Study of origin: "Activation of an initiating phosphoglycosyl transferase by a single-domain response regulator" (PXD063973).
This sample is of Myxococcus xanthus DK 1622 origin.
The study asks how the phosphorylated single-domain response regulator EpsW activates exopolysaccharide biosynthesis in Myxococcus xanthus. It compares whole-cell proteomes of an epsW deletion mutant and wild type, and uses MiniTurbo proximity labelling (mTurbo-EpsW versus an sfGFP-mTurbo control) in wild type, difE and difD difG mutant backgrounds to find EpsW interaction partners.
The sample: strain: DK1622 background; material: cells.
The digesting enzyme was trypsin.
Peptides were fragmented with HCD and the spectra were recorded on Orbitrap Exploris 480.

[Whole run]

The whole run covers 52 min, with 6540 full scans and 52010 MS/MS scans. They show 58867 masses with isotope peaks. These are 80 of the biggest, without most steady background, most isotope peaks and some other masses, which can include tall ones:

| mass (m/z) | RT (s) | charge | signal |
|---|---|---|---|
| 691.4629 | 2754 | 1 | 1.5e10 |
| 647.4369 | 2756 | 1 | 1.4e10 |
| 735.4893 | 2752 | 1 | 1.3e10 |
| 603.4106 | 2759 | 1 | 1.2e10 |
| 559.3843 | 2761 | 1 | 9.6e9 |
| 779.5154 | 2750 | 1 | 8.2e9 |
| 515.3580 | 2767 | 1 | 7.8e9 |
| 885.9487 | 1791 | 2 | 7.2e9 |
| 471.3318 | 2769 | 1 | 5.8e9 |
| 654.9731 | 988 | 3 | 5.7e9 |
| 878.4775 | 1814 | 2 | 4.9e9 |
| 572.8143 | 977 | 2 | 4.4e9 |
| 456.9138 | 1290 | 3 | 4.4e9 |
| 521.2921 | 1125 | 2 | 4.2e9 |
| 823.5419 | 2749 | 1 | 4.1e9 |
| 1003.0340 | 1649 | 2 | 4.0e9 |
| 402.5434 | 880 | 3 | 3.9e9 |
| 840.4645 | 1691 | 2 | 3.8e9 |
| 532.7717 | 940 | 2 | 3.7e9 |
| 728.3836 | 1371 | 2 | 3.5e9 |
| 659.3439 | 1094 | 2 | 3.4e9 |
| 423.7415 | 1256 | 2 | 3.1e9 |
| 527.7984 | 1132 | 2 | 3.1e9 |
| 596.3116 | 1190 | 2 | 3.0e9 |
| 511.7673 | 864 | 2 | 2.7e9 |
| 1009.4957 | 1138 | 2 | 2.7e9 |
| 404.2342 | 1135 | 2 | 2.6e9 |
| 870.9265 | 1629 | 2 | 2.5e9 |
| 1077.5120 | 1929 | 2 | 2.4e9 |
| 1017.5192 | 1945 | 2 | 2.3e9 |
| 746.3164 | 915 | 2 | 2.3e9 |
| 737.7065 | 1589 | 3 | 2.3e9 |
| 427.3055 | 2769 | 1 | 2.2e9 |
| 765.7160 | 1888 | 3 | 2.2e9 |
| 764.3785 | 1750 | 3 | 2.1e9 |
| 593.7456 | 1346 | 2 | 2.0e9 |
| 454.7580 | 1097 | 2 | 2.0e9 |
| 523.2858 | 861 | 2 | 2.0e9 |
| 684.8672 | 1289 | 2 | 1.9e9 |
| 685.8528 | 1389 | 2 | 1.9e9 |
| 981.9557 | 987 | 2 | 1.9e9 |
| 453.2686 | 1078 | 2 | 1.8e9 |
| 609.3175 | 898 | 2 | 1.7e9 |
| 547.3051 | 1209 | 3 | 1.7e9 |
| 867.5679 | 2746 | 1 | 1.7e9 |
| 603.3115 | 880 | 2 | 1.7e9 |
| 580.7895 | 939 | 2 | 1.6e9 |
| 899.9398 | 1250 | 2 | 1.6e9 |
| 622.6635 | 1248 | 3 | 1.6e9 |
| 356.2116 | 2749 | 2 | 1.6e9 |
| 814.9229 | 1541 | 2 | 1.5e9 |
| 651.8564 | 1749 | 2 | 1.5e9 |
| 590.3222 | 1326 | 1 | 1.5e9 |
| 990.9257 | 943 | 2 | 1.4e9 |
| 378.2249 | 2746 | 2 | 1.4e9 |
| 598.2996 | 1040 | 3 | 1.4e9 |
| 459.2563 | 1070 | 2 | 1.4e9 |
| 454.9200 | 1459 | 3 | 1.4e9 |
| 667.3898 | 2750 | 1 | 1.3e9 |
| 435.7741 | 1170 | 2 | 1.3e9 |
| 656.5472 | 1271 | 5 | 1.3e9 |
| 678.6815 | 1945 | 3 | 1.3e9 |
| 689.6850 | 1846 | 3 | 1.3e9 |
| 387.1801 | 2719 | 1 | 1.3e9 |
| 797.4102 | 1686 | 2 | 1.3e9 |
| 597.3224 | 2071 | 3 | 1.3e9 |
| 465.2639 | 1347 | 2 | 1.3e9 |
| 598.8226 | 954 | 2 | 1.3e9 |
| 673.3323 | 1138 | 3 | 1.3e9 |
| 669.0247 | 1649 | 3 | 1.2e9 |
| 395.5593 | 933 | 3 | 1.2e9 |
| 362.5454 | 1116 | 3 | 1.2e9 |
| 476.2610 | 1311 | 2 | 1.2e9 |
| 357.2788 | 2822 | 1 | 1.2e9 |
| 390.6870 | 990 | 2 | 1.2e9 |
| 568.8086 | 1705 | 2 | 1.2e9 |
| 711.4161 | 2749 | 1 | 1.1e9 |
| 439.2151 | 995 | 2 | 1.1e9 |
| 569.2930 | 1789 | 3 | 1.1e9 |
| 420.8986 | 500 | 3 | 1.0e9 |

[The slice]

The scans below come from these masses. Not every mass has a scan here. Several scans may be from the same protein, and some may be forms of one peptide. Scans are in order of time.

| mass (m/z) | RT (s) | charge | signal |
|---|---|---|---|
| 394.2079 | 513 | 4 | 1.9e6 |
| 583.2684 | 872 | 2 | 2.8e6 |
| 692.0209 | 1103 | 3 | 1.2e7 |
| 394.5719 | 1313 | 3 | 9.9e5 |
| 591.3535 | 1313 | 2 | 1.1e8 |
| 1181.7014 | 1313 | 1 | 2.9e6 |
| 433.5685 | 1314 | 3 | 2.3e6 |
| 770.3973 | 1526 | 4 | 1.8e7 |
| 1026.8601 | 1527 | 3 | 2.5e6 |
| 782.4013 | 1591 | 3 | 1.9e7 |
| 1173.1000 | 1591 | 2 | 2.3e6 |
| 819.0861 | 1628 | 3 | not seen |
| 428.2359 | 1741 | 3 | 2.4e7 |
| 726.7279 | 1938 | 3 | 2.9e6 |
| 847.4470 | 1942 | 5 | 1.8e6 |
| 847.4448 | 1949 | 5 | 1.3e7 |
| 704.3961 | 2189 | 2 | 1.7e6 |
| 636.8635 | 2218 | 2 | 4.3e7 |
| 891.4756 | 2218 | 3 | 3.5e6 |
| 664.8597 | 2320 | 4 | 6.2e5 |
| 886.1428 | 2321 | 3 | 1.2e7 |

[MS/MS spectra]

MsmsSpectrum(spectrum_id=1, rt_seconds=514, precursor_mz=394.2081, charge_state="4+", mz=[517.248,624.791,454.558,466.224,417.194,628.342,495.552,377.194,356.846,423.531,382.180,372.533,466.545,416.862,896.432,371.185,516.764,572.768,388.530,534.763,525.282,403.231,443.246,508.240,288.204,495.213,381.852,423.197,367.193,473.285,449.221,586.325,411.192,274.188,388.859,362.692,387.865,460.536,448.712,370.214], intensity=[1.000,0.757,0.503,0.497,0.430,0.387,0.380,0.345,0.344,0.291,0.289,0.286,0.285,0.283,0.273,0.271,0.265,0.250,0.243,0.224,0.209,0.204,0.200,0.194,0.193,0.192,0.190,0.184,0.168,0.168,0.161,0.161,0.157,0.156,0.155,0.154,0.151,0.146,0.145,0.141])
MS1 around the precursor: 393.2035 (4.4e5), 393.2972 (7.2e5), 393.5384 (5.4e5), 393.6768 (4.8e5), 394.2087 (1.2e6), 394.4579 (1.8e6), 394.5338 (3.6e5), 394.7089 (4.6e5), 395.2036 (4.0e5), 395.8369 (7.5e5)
Best candidate: LVISQHGDAQHGSPK, more likely than not
From: OB-fold nucleic acid binding domain protein (MXAN_2808, Q1D8J8), if the peptide is right
Peak assignments:
362.69  y7^2
370.21  y4-H2O
411.19  y8-H2O^2
416.86  y12^3
417.19  y12^3 iso1
448.71  y9^2
454.56  y13^3
508.24  y10-H2O^2
516.76  b10-NH3^2
517.25  y10^2
525.28  y5
572.77  y11-NH3^2
624.79  y12^2
896.43  y9

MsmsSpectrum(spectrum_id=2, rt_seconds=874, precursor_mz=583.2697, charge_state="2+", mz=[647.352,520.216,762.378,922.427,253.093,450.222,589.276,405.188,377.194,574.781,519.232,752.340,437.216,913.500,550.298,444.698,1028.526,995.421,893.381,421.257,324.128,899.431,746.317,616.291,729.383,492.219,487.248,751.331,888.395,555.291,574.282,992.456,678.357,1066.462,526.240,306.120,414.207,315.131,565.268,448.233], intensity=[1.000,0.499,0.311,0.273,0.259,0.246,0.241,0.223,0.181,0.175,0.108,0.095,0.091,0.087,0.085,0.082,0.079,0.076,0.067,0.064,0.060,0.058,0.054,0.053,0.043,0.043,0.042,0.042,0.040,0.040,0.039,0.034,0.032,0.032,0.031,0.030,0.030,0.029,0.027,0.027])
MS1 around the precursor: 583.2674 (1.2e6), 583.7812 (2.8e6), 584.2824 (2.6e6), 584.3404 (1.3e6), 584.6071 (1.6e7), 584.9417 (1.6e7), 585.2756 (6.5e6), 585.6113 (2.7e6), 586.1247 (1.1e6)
Best candidate: VADQYPMADR, highly likely
From: OB-fold nucleic acid binding domain protein (MXAN_2808, Q1D8J8)
Peak assignments:
492.22  y4
589.28  y5
752.34  y6
995.42  y8
1066.46  y9

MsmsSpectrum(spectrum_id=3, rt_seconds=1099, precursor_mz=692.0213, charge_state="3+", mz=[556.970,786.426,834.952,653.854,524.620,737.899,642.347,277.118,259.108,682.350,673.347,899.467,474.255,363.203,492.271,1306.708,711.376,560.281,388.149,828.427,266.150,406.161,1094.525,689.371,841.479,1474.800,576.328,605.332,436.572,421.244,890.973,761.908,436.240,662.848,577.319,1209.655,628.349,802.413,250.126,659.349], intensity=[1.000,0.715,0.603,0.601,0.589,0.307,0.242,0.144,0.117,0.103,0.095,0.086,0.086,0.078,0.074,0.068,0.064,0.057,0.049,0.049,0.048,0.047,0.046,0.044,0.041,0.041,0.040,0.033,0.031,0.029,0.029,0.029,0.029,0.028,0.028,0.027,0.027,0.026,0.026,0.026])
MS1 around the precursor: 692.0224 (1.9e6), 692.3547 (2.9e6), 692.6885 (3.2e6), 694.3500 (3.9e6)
Best candidate: EFEPPPAPPAAEAKPAPETK, almost certain
From: OB-fold nucleic acid binding domain protein (MXAN_2808, Q1D8J8)
Peak assignments:
259.11  b2-H2O
266.15  internal-PPA
277.12  b2
363.20  internal-PPPA
388.15  b3-H2O
406.16  b3
421.24  y8^2
474.26  y4
556.97  y17^3
605.33  y12^2
642.35  y6
653.85  y13^2
689.37  y14^2
737.90  y15^2
786.43  y16^2
834.95  y17^2
841.48  y8
899.47  y18^2
1209.66  y12
1306.71  y13
1474.80  y15

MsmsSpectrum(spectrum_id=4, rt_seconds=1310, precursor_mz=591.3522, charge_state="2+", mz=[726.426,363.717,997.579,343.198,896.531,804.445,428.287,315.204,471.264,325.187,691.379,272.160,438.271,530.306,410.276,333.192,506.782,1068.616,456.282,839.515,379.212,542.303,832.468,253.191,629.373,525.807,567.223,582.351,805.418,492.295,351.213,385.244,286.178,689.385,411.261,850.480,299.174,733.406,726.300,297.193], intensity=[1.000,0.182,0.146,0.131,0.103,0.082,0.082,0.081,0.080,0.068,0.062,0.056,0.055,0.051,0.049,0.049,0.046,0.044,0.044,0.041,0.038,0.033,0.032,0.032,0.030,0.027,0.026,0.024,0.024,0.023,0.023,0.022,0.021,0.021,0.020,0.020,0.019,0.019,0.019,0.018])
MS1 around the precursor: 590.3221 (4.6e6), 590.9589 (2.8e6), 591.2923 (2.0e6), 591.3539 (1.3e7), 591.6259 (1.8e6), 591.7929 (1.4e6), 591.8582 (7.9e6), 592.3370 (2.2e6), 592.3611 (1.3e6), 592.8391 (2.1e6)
Best candidate: IATGLPVAQGVR, almost certain
From: OB-fold nucleic acid binding domain protein (MXAN_2808, Q1D8J8)
Peak assignments:
272.16  internal-TGL
286.18  b3
299.17  internal-VAQ
315.20  a4
325.19  b4-H2O
343.20  b4
363.72  y7^2
428.29  a5
438.27  b5-H2O
456.28  b5
525.81  y11-H2O^2
530.31  y5
582.35  parent-H2O^2
629.37  y6
726.43  y7
839.52  y8
896.53  y9
997.58  y10
1068.62  y11

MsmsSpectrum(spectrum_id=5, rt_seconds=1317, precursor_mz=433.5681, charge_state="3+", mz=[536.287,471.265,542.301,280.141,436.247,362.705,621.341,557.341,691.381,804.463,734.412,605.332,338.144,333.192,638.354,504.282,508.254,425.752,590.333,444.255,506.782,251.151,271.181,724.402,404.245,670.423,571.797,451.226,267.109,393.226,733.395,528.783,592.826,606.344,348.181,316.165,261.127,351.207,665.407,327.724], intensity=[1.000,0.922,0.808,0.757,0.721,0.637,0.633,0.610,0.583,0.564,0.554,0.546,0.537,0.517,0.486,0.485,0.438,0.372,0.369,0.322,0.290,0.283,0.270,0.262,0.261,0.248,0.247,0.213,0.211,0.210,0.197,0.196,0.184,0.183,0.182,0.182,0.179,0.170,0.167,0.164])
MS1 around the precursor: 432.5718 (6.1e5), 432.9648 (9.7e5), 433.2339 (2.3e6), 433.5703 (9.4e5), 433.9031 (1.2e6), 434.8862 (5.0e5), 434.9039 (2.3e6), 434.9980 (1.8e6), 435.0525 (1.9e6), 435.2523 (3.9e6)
Best candidate: GGLAEHILSVM[Oxidation]R, about even; or GGLAEHLLSVM[Oxidation]R, about even
Leucine and isoleucine cannot be told apart here.
From: OB-fold nucleic acid binding domain protein (MXAN_2808, Q1D8J8)
Peak assignments (best match):
338.14  internal-AEH
404.25  y7-CH4SO^2
436.25  y7^2
444.26  y4-CH4SO
508.25  y4
536.29  y9^2
557.34  y5-CH4SO
592.83  y10^2
621.34  y5
670.42  y6-CH4SO
734.41  y6

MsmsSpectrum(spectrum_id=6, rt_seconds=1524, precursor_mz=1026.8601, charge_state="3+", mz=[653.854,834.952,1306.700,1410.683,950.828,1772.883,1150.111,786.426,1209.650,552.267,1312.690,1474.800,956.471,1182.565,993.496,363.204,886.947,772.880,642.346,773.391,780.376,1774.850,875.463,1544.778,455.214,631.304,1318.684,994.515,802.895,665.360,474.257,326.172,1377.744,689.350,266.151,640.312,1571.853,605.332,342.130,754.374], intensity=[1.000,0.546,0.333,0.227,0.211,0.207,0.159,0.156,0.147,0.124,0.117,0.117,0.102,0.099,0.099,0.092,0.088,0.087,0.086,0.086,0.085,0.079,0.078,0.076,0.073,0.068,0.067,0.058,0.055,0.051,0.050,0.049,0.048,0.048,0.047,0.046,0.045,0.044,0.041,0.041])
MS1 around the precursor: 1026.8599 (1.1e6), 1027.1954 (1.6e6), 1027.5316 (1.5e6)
Compared with scan 3, this peptide measures about 1004.52 Da heavier. Recurring here: scan 3's y6, y12, y12^2, y13, y13^2, y15, y16^2 and y17^2. Shifted by that mass: that scan's b3 to 1410.68 (b12 here).
Best candidate: LDPEPLDPKEFEPPPAPPAAEAKPAPETK, highly likely
From: OB-fold nucleic acid binding domain protein (MXAN_2808, Q1D8J8)
Peak assignments:
266.15  internal-PPA
326.17  b3
342.13  internal-DPE
363.20  internal-PPPA
455.21  b4
474.26  y4
552.27  b5
605.33  y12^2
642.35  y6
653.85  y13^2
665.36  b6
754.37  b13^2
780.38  b7
786.43  y16^2
802.90  b14^2
834.95  y17^2
886.95  b16^2
950.83  y27^3
1150.11  y22^2
1209.65  y12
1306.70  y13
1312.69  y25^2
1377.74  y14
1410.68  b12
1474.80  y15
1571.85  y16
1772.88  b16

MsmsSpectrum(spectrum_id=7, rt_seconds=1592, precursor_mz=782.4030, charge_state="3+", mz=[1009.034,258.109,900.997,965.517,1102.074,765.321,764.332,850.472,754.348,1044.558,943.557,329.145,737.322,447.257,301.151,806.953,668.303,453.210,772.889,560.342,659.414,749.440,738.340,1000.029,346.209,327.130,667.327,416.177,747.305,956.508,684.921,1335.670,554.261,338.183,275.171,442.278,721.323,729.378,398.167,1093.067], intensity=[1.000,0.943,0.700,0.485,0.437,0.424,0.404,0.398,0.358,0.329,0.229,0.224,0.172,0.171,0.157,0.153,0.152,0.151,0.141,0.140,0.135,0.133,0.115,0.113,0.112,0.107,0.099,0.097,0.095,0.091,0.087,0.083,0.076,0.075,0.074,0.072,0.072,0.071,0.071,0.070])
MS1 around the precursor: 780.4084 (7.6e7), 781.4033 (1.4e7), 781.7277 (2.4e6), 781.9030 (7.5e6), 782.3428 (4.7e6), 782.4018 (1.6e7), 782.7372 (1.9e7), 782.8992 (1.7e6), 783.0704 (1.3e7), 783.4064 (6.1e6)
Best candidate: AADASETSDEGRLVGNLVLTAQK, almost certain
From: OB-fold nucleic acid binding domain protein (MXAN_2808, Q1D8J8)
Peak assignments:
258.11  b3
275.17  y2
301.15  a4
329.15  b4
346.21  y3
398.17  b5-H2O
416.18  b5
447.26  y4
560.34  y5
659.41  y6
684.92  y13^2
749.44  y14^2
806.95  y15^2
850.47  y16^2
901.00  y17^2
943.56  y9
956.51  y18-H2O^2
965.52  y18^2
1000.03  y19-H2O^2
1009.03  y19^2
1044.56  y20^2
1093.07  y21-H2O^2
1102.07  y21^2

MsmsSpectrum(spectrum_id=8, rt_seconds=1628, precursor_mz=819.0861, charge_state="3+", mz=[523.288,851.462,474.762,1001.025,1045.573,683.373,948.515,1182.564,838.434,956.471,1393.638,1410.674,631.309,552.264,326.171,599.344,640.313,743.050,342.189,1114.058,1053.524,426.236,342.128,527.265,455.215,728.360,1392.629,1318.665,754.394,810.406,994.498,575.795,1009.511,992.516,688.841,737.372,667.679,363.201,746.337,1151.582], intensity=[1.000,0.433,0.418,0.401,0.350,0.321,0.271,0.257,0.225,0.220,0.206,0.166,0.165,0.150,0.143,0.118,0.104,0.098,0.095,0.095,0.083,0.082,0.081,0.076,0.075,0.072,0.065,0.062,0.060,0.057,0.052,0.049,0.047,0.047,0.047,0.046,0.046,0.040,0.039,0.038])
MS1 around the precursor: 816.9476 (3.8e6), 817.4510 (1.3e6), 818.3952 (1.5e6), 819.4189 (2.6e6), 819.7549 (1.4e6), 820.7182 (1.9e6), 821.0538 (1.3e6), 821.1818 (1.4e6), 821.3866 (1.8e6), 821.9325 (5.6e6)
Compared with scan 6, this peptide measures about 623.32 Da lighter. The peaks in common include scan 6's b3, b4, b5 and b12. Moved by the same mass, divided by the ion's charge: scan 6's y13 to 683.37 (y7 here), y13^2 to 342.19 (y7^2 here), y15 to 851.46 (y9 here), y16 to 948.52 (y10 here), y16^2 to 474.76 (y10^2 here).
Best candidate: LDPEPLDPKEFEPPPAPPAAEAK, highly likely
From: OB-fold nucleic acid binding domain protein (MXAN_2808, Q1D8J8)
Peak assignments:
326.17  b3
342.13  internal-DPE
342.19  y7^2
363.20  internal-PPPA
426.24  y9^2
455.22  b4
474.76  y10^2
523.29  y11^2
552.26  b5
631.31  internal-PKEFE
683.37  y7
728.36  internal-PKEFEP
737.37  y8-NH3
743.05  y21^3
838.43  y16^2
851.46  y9
948.52  y10
992.52  y19-NH3^2
1001.03  y19^2
1045.57  y11
1114.06  y21^2
1393.64  b12-NH3
1410.67  b12

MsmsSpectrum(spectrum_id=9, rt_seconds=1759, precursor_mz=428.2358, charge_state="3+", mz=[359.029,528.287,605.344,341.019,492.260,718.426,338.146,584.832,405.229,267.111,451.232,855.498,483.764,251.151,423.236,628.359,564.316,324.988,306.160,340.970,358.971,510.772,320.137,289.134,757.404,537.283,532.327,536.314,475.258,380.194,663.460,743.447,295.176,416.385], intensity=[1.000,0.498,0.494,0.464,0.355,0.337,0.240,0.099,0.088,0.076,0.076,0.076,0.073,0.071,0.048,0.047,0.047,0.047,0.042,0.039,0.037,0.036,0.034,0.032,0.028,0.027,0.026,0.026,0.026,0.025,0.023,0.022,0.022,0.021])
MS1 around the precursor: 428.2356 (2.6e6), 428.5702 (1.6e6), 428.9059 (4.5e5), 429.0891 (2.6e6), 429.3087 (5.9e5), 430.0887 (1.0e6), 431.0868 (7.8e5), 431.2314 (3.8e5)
Best candidate: GGLAEHILSVMR, about even; or GGLAEHLLSVMR, about even
Leucine and isoleucine cannot be told apart here.
From: OB-fold nucleic acid binding domain protein (MXAN_2808, Q1D8J8)
Peak assignments (best match):
251.15  internal-HI
267.11  internal-EH
289.13  y2-NH3
306.16  y2
320.14  internal-AEH-H2O
338.15  internal-AEH
380.19  internal-EHI
405.23  y3
451.23  internal-LAEH
483.76  y8-H2O^2
492.26  y4
528.29  y9^2
584.83  y10^2
605.34  y5
718.43  y6

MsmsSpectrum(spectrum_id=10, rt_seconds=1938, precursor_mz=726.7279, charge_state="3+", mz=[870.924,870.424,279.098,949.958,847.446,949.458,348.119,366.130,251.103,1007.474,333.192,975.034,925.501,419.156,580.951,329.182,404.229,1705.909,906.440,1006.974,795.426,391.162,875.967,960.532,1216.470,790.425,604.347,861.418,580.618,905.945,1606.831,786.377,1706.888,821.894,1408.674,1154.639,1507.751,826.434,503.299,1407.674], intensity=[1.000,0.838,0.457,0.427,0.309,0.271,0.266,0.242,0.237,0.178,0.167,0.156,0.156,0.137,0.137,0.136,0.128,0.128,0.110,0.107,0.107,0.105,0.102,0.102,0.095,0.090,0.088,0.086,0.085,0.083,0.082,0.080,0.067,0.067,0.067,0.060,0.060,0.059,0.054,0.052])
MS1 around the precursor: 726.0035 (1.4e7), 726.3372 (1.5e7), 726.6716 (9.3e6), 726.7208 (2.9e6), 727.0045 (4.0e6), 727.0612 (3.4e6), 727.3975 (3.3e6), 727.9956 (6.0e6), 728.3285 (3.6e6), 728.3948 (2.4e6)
Best candidate: TQVVVETLERLDPEPLDPK, highly likely
From: OB-fold nucleic acid binding domain protein (MXAN_2808, Q1D8J8)
Peak assignments:
329.18  b3
795.43  y7
826.43  y14^2
875.97  y15^2
925.50  y16^2
975.03  y17^2
1706.89  b15

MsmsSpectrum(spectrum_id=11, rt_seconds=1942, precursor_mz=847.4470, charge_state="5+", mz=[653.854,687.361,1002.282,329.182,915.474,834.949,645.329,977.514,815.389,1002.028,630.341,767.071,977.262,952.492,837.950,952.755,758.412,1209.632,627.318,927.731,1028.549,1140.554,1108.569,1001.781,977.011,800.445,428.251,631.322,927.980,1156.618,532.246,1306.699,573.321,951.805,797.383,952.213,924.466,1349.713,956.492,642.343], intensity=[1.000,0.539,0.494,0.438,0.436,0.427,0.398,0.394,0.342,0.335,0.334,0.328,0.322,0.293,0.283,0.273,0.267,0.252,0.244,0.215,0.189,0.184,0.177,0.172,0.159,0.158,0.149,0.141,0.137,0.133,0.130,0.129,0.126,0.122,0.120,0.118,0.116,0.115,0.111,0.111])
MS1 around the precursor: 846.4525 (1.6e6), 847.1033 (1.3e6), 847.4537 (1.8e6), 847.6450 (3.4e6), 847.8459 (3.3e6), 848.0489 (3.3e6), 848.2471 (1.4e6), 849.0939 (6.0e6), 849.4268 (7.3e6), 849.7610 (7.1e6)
Compared with scan 6, the neutral mass is about 1154.64 Da heavier. The peaks in common include that scan's y6, y13, y13^2 and y17^2.
Best candidate: TQVVVETLERLDPEPLDPKEFEPPPAPPAAEAKPAPETK, about even
From: OB-fold nucleic acid binding domain protein (MXAN_2808, Q1D8J8), if the peptide is right
Peak assignments:
329.18  b3
428.25  b4
642.34  y6
653.85  y13^2
767.07  y22^3
834.95  y17^2
1306.70  y13
Probably co-isolated: QTVASGAAEPEVIEQIDIGGPAMVR (3+, m/z 846.77): y5 573.32, y6 630.34, y7 687.36, y8 800.45, b9 815.39, y9 915.47, y10 1028.55, b12 1140.55, y11 1156.62

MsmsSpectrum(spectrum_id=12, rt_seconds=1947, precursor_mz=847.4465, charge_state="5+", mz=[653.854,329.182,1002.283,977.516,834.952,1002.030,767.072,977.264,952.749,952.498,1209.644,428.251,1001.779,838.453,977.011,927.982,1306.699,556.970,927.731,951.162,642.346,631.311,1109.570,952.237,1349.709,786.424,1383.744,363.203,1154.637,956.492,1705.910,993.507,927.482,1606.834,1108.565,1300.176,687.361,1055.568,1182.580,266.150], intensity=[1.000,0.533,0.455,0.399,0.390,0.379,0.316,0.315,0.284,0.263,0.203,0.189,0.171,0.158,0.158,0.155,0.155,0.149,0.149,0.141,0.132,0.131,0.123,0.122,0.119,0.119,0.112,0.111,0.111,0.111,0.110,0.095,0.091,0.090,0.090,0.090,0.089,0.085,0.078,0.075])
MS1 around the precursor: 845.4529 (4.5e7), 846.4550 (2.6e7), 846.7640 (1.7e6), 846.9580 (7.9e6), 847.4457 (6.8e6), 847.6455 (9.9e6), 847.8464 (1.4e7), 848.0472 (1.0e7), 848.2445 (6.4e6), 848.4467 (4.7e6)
Against scan 6, the neutral mass is about 1154.64 Da heavier. Shared peaks include scan 6's y6, y12, y13, y13^2, y16^2 and y17^2.
Best candidate: TQVVVETLERLDPEPLDPKEFEPPPAPPAAEAKPAPETK, about even
From: OB-fold nucleic acid binding domain protein (MXAN_2808, Q1D8J8), if the peptide is right
Peak assignments:
266.15  internal-PPA
329.18  b3
363.20  internal-PPPA
428.25  b4
556.97  y17^3
631.31  internal-PKEFE
642.35  y6
653.85  y13^2
767.07  y22^3
786.42  y16^2
834.95  y17^2
1209.64  y12
1306.70  y13
1383.74  b12

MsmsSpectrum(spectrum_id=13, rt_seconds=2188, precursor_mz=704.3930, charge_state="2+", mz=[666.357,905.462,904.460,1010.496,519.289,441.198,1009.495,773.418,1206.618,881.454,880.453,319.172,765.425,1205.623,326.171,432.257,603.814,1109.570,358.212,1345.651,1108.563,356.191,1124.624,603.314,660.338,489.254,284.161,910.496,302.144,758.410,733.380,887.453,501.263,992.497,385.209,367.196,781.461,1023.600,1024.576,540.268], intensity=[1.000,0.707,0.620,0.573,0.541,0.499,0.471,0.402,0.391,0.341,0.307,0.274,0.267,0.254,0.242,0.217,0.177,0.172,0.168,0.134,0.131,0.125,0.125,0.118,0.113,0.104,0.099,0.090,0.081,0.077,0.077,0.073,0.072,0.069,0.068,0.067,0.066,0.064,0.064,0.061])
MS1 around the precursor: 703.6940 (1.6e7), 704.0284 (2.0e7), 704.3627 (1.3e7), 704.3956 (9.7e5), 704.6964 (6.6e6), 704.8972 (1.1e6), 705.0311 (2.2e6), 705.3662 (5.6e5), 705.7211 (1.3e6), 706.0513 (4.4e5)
Best candidate: SPVTLEAQIIHSL, more likely than not
From: OB-fold nucleic acid binding domain protein (MXAN_2808, Q1D8J8), if the peptide is right
Peak assignments:
284.16  b3
356.19  y3
367.20  b4-H2O
385.21  b4
781.46  y7
910.50  y8
1023.60  y9
1124.62  y10

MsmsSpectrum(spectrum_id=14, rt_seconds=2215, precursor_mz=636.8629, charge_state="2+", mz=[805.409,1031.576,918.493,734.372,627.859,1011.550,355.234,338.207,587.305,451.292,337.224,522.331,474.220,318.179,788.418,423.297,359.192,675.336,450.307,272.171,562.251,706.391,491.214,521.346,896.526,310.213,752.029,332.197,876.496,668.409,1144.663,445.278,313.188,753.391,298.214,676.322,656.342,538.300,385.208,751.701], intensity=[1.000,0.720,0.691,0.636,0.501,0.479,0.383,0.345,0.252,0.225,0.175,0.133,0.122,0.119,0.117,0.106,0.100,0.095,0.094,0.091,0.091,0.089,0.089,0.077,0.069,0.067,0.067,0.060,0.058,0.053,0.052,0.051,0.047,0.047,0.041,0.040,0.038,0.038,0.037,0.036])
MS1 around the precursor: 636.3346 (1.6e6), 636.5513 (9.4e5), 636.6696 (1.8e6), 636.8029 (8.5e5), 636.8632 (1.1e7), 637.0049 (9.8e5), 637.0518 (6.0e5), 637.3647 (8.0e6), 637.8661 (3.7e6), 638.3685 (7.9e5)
Best candidate: QLLLAFLDDPK, almost certain
From: OB-fold nucleic acid binding domain protein (MXAN_2808, Q1D8J8)
Peak assignments:
298.21  internal-LLA
332.20  internal-LAF
337.22  b3-H2O
338.21  b3-NH3
355.23  b3
359.19  y3
445.28  internal-LLAF
450.31  b4-H2O
451.29  b4-NH3
474.22  y4
491.21  internal-FLDD
521.35  b5-H2O
522.33  b5-NH3
587.31  y5
627.86  parent-H2O^2
668.41  b6-H2O
734.37  y6
805.41  y7
896.53  b8-H2O
918.49  y8
1011.55  b9-H2O
1031.58  y9
1144.66  y10
Probably co-isolated: AALELFEQEGLAPYLSR (3+, m/z 636.34): b4 385.21, y4 538.30, y6 706.39, y8 876.50

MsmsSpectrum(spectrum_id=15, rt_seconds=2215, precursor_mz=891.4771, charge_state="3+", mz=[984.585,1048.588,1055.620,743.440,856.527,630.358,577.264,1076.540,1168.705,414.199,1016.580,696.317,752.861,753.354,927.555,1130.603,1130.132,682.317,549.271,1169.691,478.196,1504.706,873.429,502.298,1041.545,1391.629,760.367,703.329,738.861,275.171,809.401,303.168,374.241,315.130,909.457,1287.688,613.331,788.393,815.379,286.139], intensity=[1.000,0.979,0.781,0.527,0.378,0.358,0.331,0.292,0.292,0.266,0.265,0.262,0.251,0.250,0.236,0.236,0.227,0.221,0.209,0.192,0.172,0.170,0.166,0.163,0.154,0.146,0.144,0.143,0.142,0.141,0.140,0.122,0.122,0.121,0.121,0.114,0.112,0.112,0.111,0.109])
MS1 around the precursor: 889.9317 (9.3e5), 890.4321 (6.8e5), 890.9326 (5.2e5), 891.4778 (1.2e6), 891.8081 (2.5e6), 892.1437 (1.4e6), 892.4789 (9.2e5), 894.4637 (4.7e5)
Best candidate: VADQYPM[Oxidation]ADRDLLLAGALLQQVQK, almost certain
From: OB-fold nucleic acid binding domain protein (MXAN_2808, Q1D8J8)
Peak assignments:
275.17  y2
286.14  b3
315.13  internal-ADQ
374.24  y3
414.20  b4
478.20  internal-ADQY
502.30  y4
549.27  a5
577.26  b5
613.33  y5-NH3
630.36  y5
696.32  b12^2
743.44  y6
752.86  b13^2
809.40  b14^2
856.53  y7
873.43  b16^2
927.56  y8
984.59  y9
1016.58  y19-CH4SO^2
1048.59  y19^2
1055.62  y10
1168.71  y11
1391.63  b12
1504.71  b13

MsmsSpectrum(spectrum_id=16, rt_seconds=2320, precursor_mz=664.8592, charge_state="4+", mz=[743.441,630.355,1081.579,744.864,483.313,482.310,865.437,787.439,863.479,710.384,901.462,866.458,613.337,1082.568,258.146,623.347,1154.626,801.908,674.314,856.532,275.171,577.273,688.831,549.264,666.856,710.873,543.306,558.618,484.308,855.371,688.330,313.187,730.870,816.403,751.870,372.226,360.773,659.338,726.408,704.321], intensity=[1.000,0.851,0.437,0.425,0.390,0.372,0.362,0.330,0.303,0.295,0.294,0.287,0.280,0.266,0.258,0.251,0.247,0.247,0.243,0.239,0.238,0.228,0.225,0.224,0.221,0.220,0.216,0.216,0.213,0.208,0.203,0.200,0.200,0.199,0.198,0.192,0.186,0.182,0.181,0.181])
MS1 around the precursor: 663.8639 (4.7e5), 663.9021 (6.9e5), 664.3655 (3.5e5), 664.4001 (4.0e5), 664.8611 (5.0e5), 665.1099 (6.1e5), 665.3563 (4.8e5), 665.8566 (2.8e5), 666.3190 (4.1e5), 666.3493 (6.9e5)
Against scan 15, this peptide measures about 16.00 Da lighter. Shared peaks include that scan's b5, y2, y5, y6 and y7. Shifted by that mass, divided by the ion's charge: that scan's b12^2 to 688.33, b13^2 to 744.86, b16^2 to 865.44.
Best candidate: VADQYPMADRDLLLAGALLQQVQK, highly likely
From: OB-fold nucleic acid binding domain protein (MXAN_2808, Q1D8J8)
Peak assignments:
258.15  a3
275.17  y2
313.19  internal-LAGA
372.23  y6^2
577.27  b5
613.34  y5-NH3
630.36  y5
674.31  b6
688.33  b12^2
688.83  b12^2 iso1
726.41  y6-NH3
743.44  y6
744.86  b13^2
856.53  y7
865.44  b16^2

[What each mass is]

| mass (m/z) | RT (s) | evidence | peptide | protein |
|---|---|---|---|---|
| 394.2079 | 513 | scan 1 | LVISQHGDAQHGSPK (uncertain) | OB-fold nucleic acid binding domain protein (Q1D8J8), if the peptide is right |
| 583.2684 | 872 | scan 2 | VADQYPMADR | OB-fold nucleic acid binding domain protein (Q1D8J8) |
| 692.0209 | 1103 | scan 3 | EFEPPPAPPAAEAKPAPETK | OB-fold nucleic acid binding domain protein (Q1D8J8) |
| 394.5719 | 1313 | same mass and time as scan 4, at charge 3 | IATGLPVAQGVR | OB-fold nucleic acid binding domain protein (Q1D8J8) |
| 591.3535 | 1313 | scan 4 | IATGLPVAQGVR | OB-fold nucleic acid binding domain protein (Q1D8J8) |
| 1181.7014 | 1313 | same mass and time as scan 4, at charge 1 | IATGLPVAQGVR | OB-fold nucleic acid binding domain protein (Q1D8J8) |
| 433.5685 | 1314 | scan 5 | GGLAEHILSVM[Oxidation]R (I or L uncertain) | OB-fold nucleic acid binding domain protein (Q1D8J8) |
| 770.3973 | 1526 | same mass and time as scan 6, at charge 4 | LDPEPLDPKEFEPPPAPPAAEAKPAPETK | OB-fold nucleic acid binding domain protein (Q1D8J8) |
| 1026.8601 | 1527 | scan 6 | LDPEPLDPKEFEPPPAPPAAEAKPAPETK | OB-fold nucleic acid binding domain protein (Q1D8J8) |
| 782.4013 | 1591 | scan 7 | AADASETSDEGRLVGNLVLTAQK | OB-fold nucleic acid binding domain protein (Q1D8J8) |
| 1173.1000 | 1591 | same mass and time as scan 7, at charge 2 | AADASETSDEGRLVGNLVLTAQK | OB-fold nucleic acid binding domain protein (Q1D8J8) |
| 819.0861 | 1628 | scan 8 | LDPEPLDPKEFEPPPAPPAAEAK | OB-fold nucleic acid binding domain protein (Q1D8J8) |
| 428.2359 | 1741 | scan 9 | GGLAEHILSVMR (I or L uncertain) | OB-fold nucleic acid binding domain protein (Q1D8J8) |
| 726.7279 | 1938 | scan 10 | TQVVVETLERLDPEPLDPK | OB-fold nucleic acid binding domain protein (Q1D8J8) |
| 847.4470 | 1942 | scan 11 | TQVVVETLERLDPEPLDPKEFEPPPAPPAAEAKPAPETK (uncertain) | OB-fold nucleic acid binding domain protein (Q1D8J8), if the peptide is right |
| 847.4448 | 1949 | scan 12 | TQVVVETLERLDPEPLDPKEFEPPPAPPAAEAKPAPETK (uncertain) | OB-fold nucleic acid binding domain protein (Q1D8J8), if the peptide is right |
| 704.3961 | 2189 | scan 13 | SPVTLEAQIIHSL (uncertain) | OB-fold nucleic acid binding domain protein (Q1D8J8), if the peptide is right |
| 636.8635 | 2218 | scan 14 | QLLLAFLDDPK | OB-fold nucleic acid binding domain protein (Q1D8J8) |
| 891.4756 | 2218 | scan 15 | VADQYPM[Oxidation]ADRDLLLAGALLQQVQK | OB-fold nucleic acid binding domain protein (Q1D8J8) |
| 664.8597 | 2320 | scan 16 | VADQYPMADRDLLLAGALLQQVQK | OB-fold nucleic acid binding domain protein (Q1D8J8) |
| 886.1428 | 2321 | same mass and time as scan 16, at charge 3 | VADQYPMADRDLLLAGALLQQVQK | OB-fold nucleic acid binding domain protein (Q1D8J8) |

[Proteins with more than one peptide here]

- Scans 2, 3, 4, 5, 6, 7, 8, 9, 10, 14, 15 and 16: 10 peptides of OB-fold nucleic acid binding domain protein (MXAN_2808, Q1D8J8). These scans cover residues 84-122, 176-198, 206-217 and 222-268 of its 466 residues. Scans 1, 11, 12 and 13 may belong here too.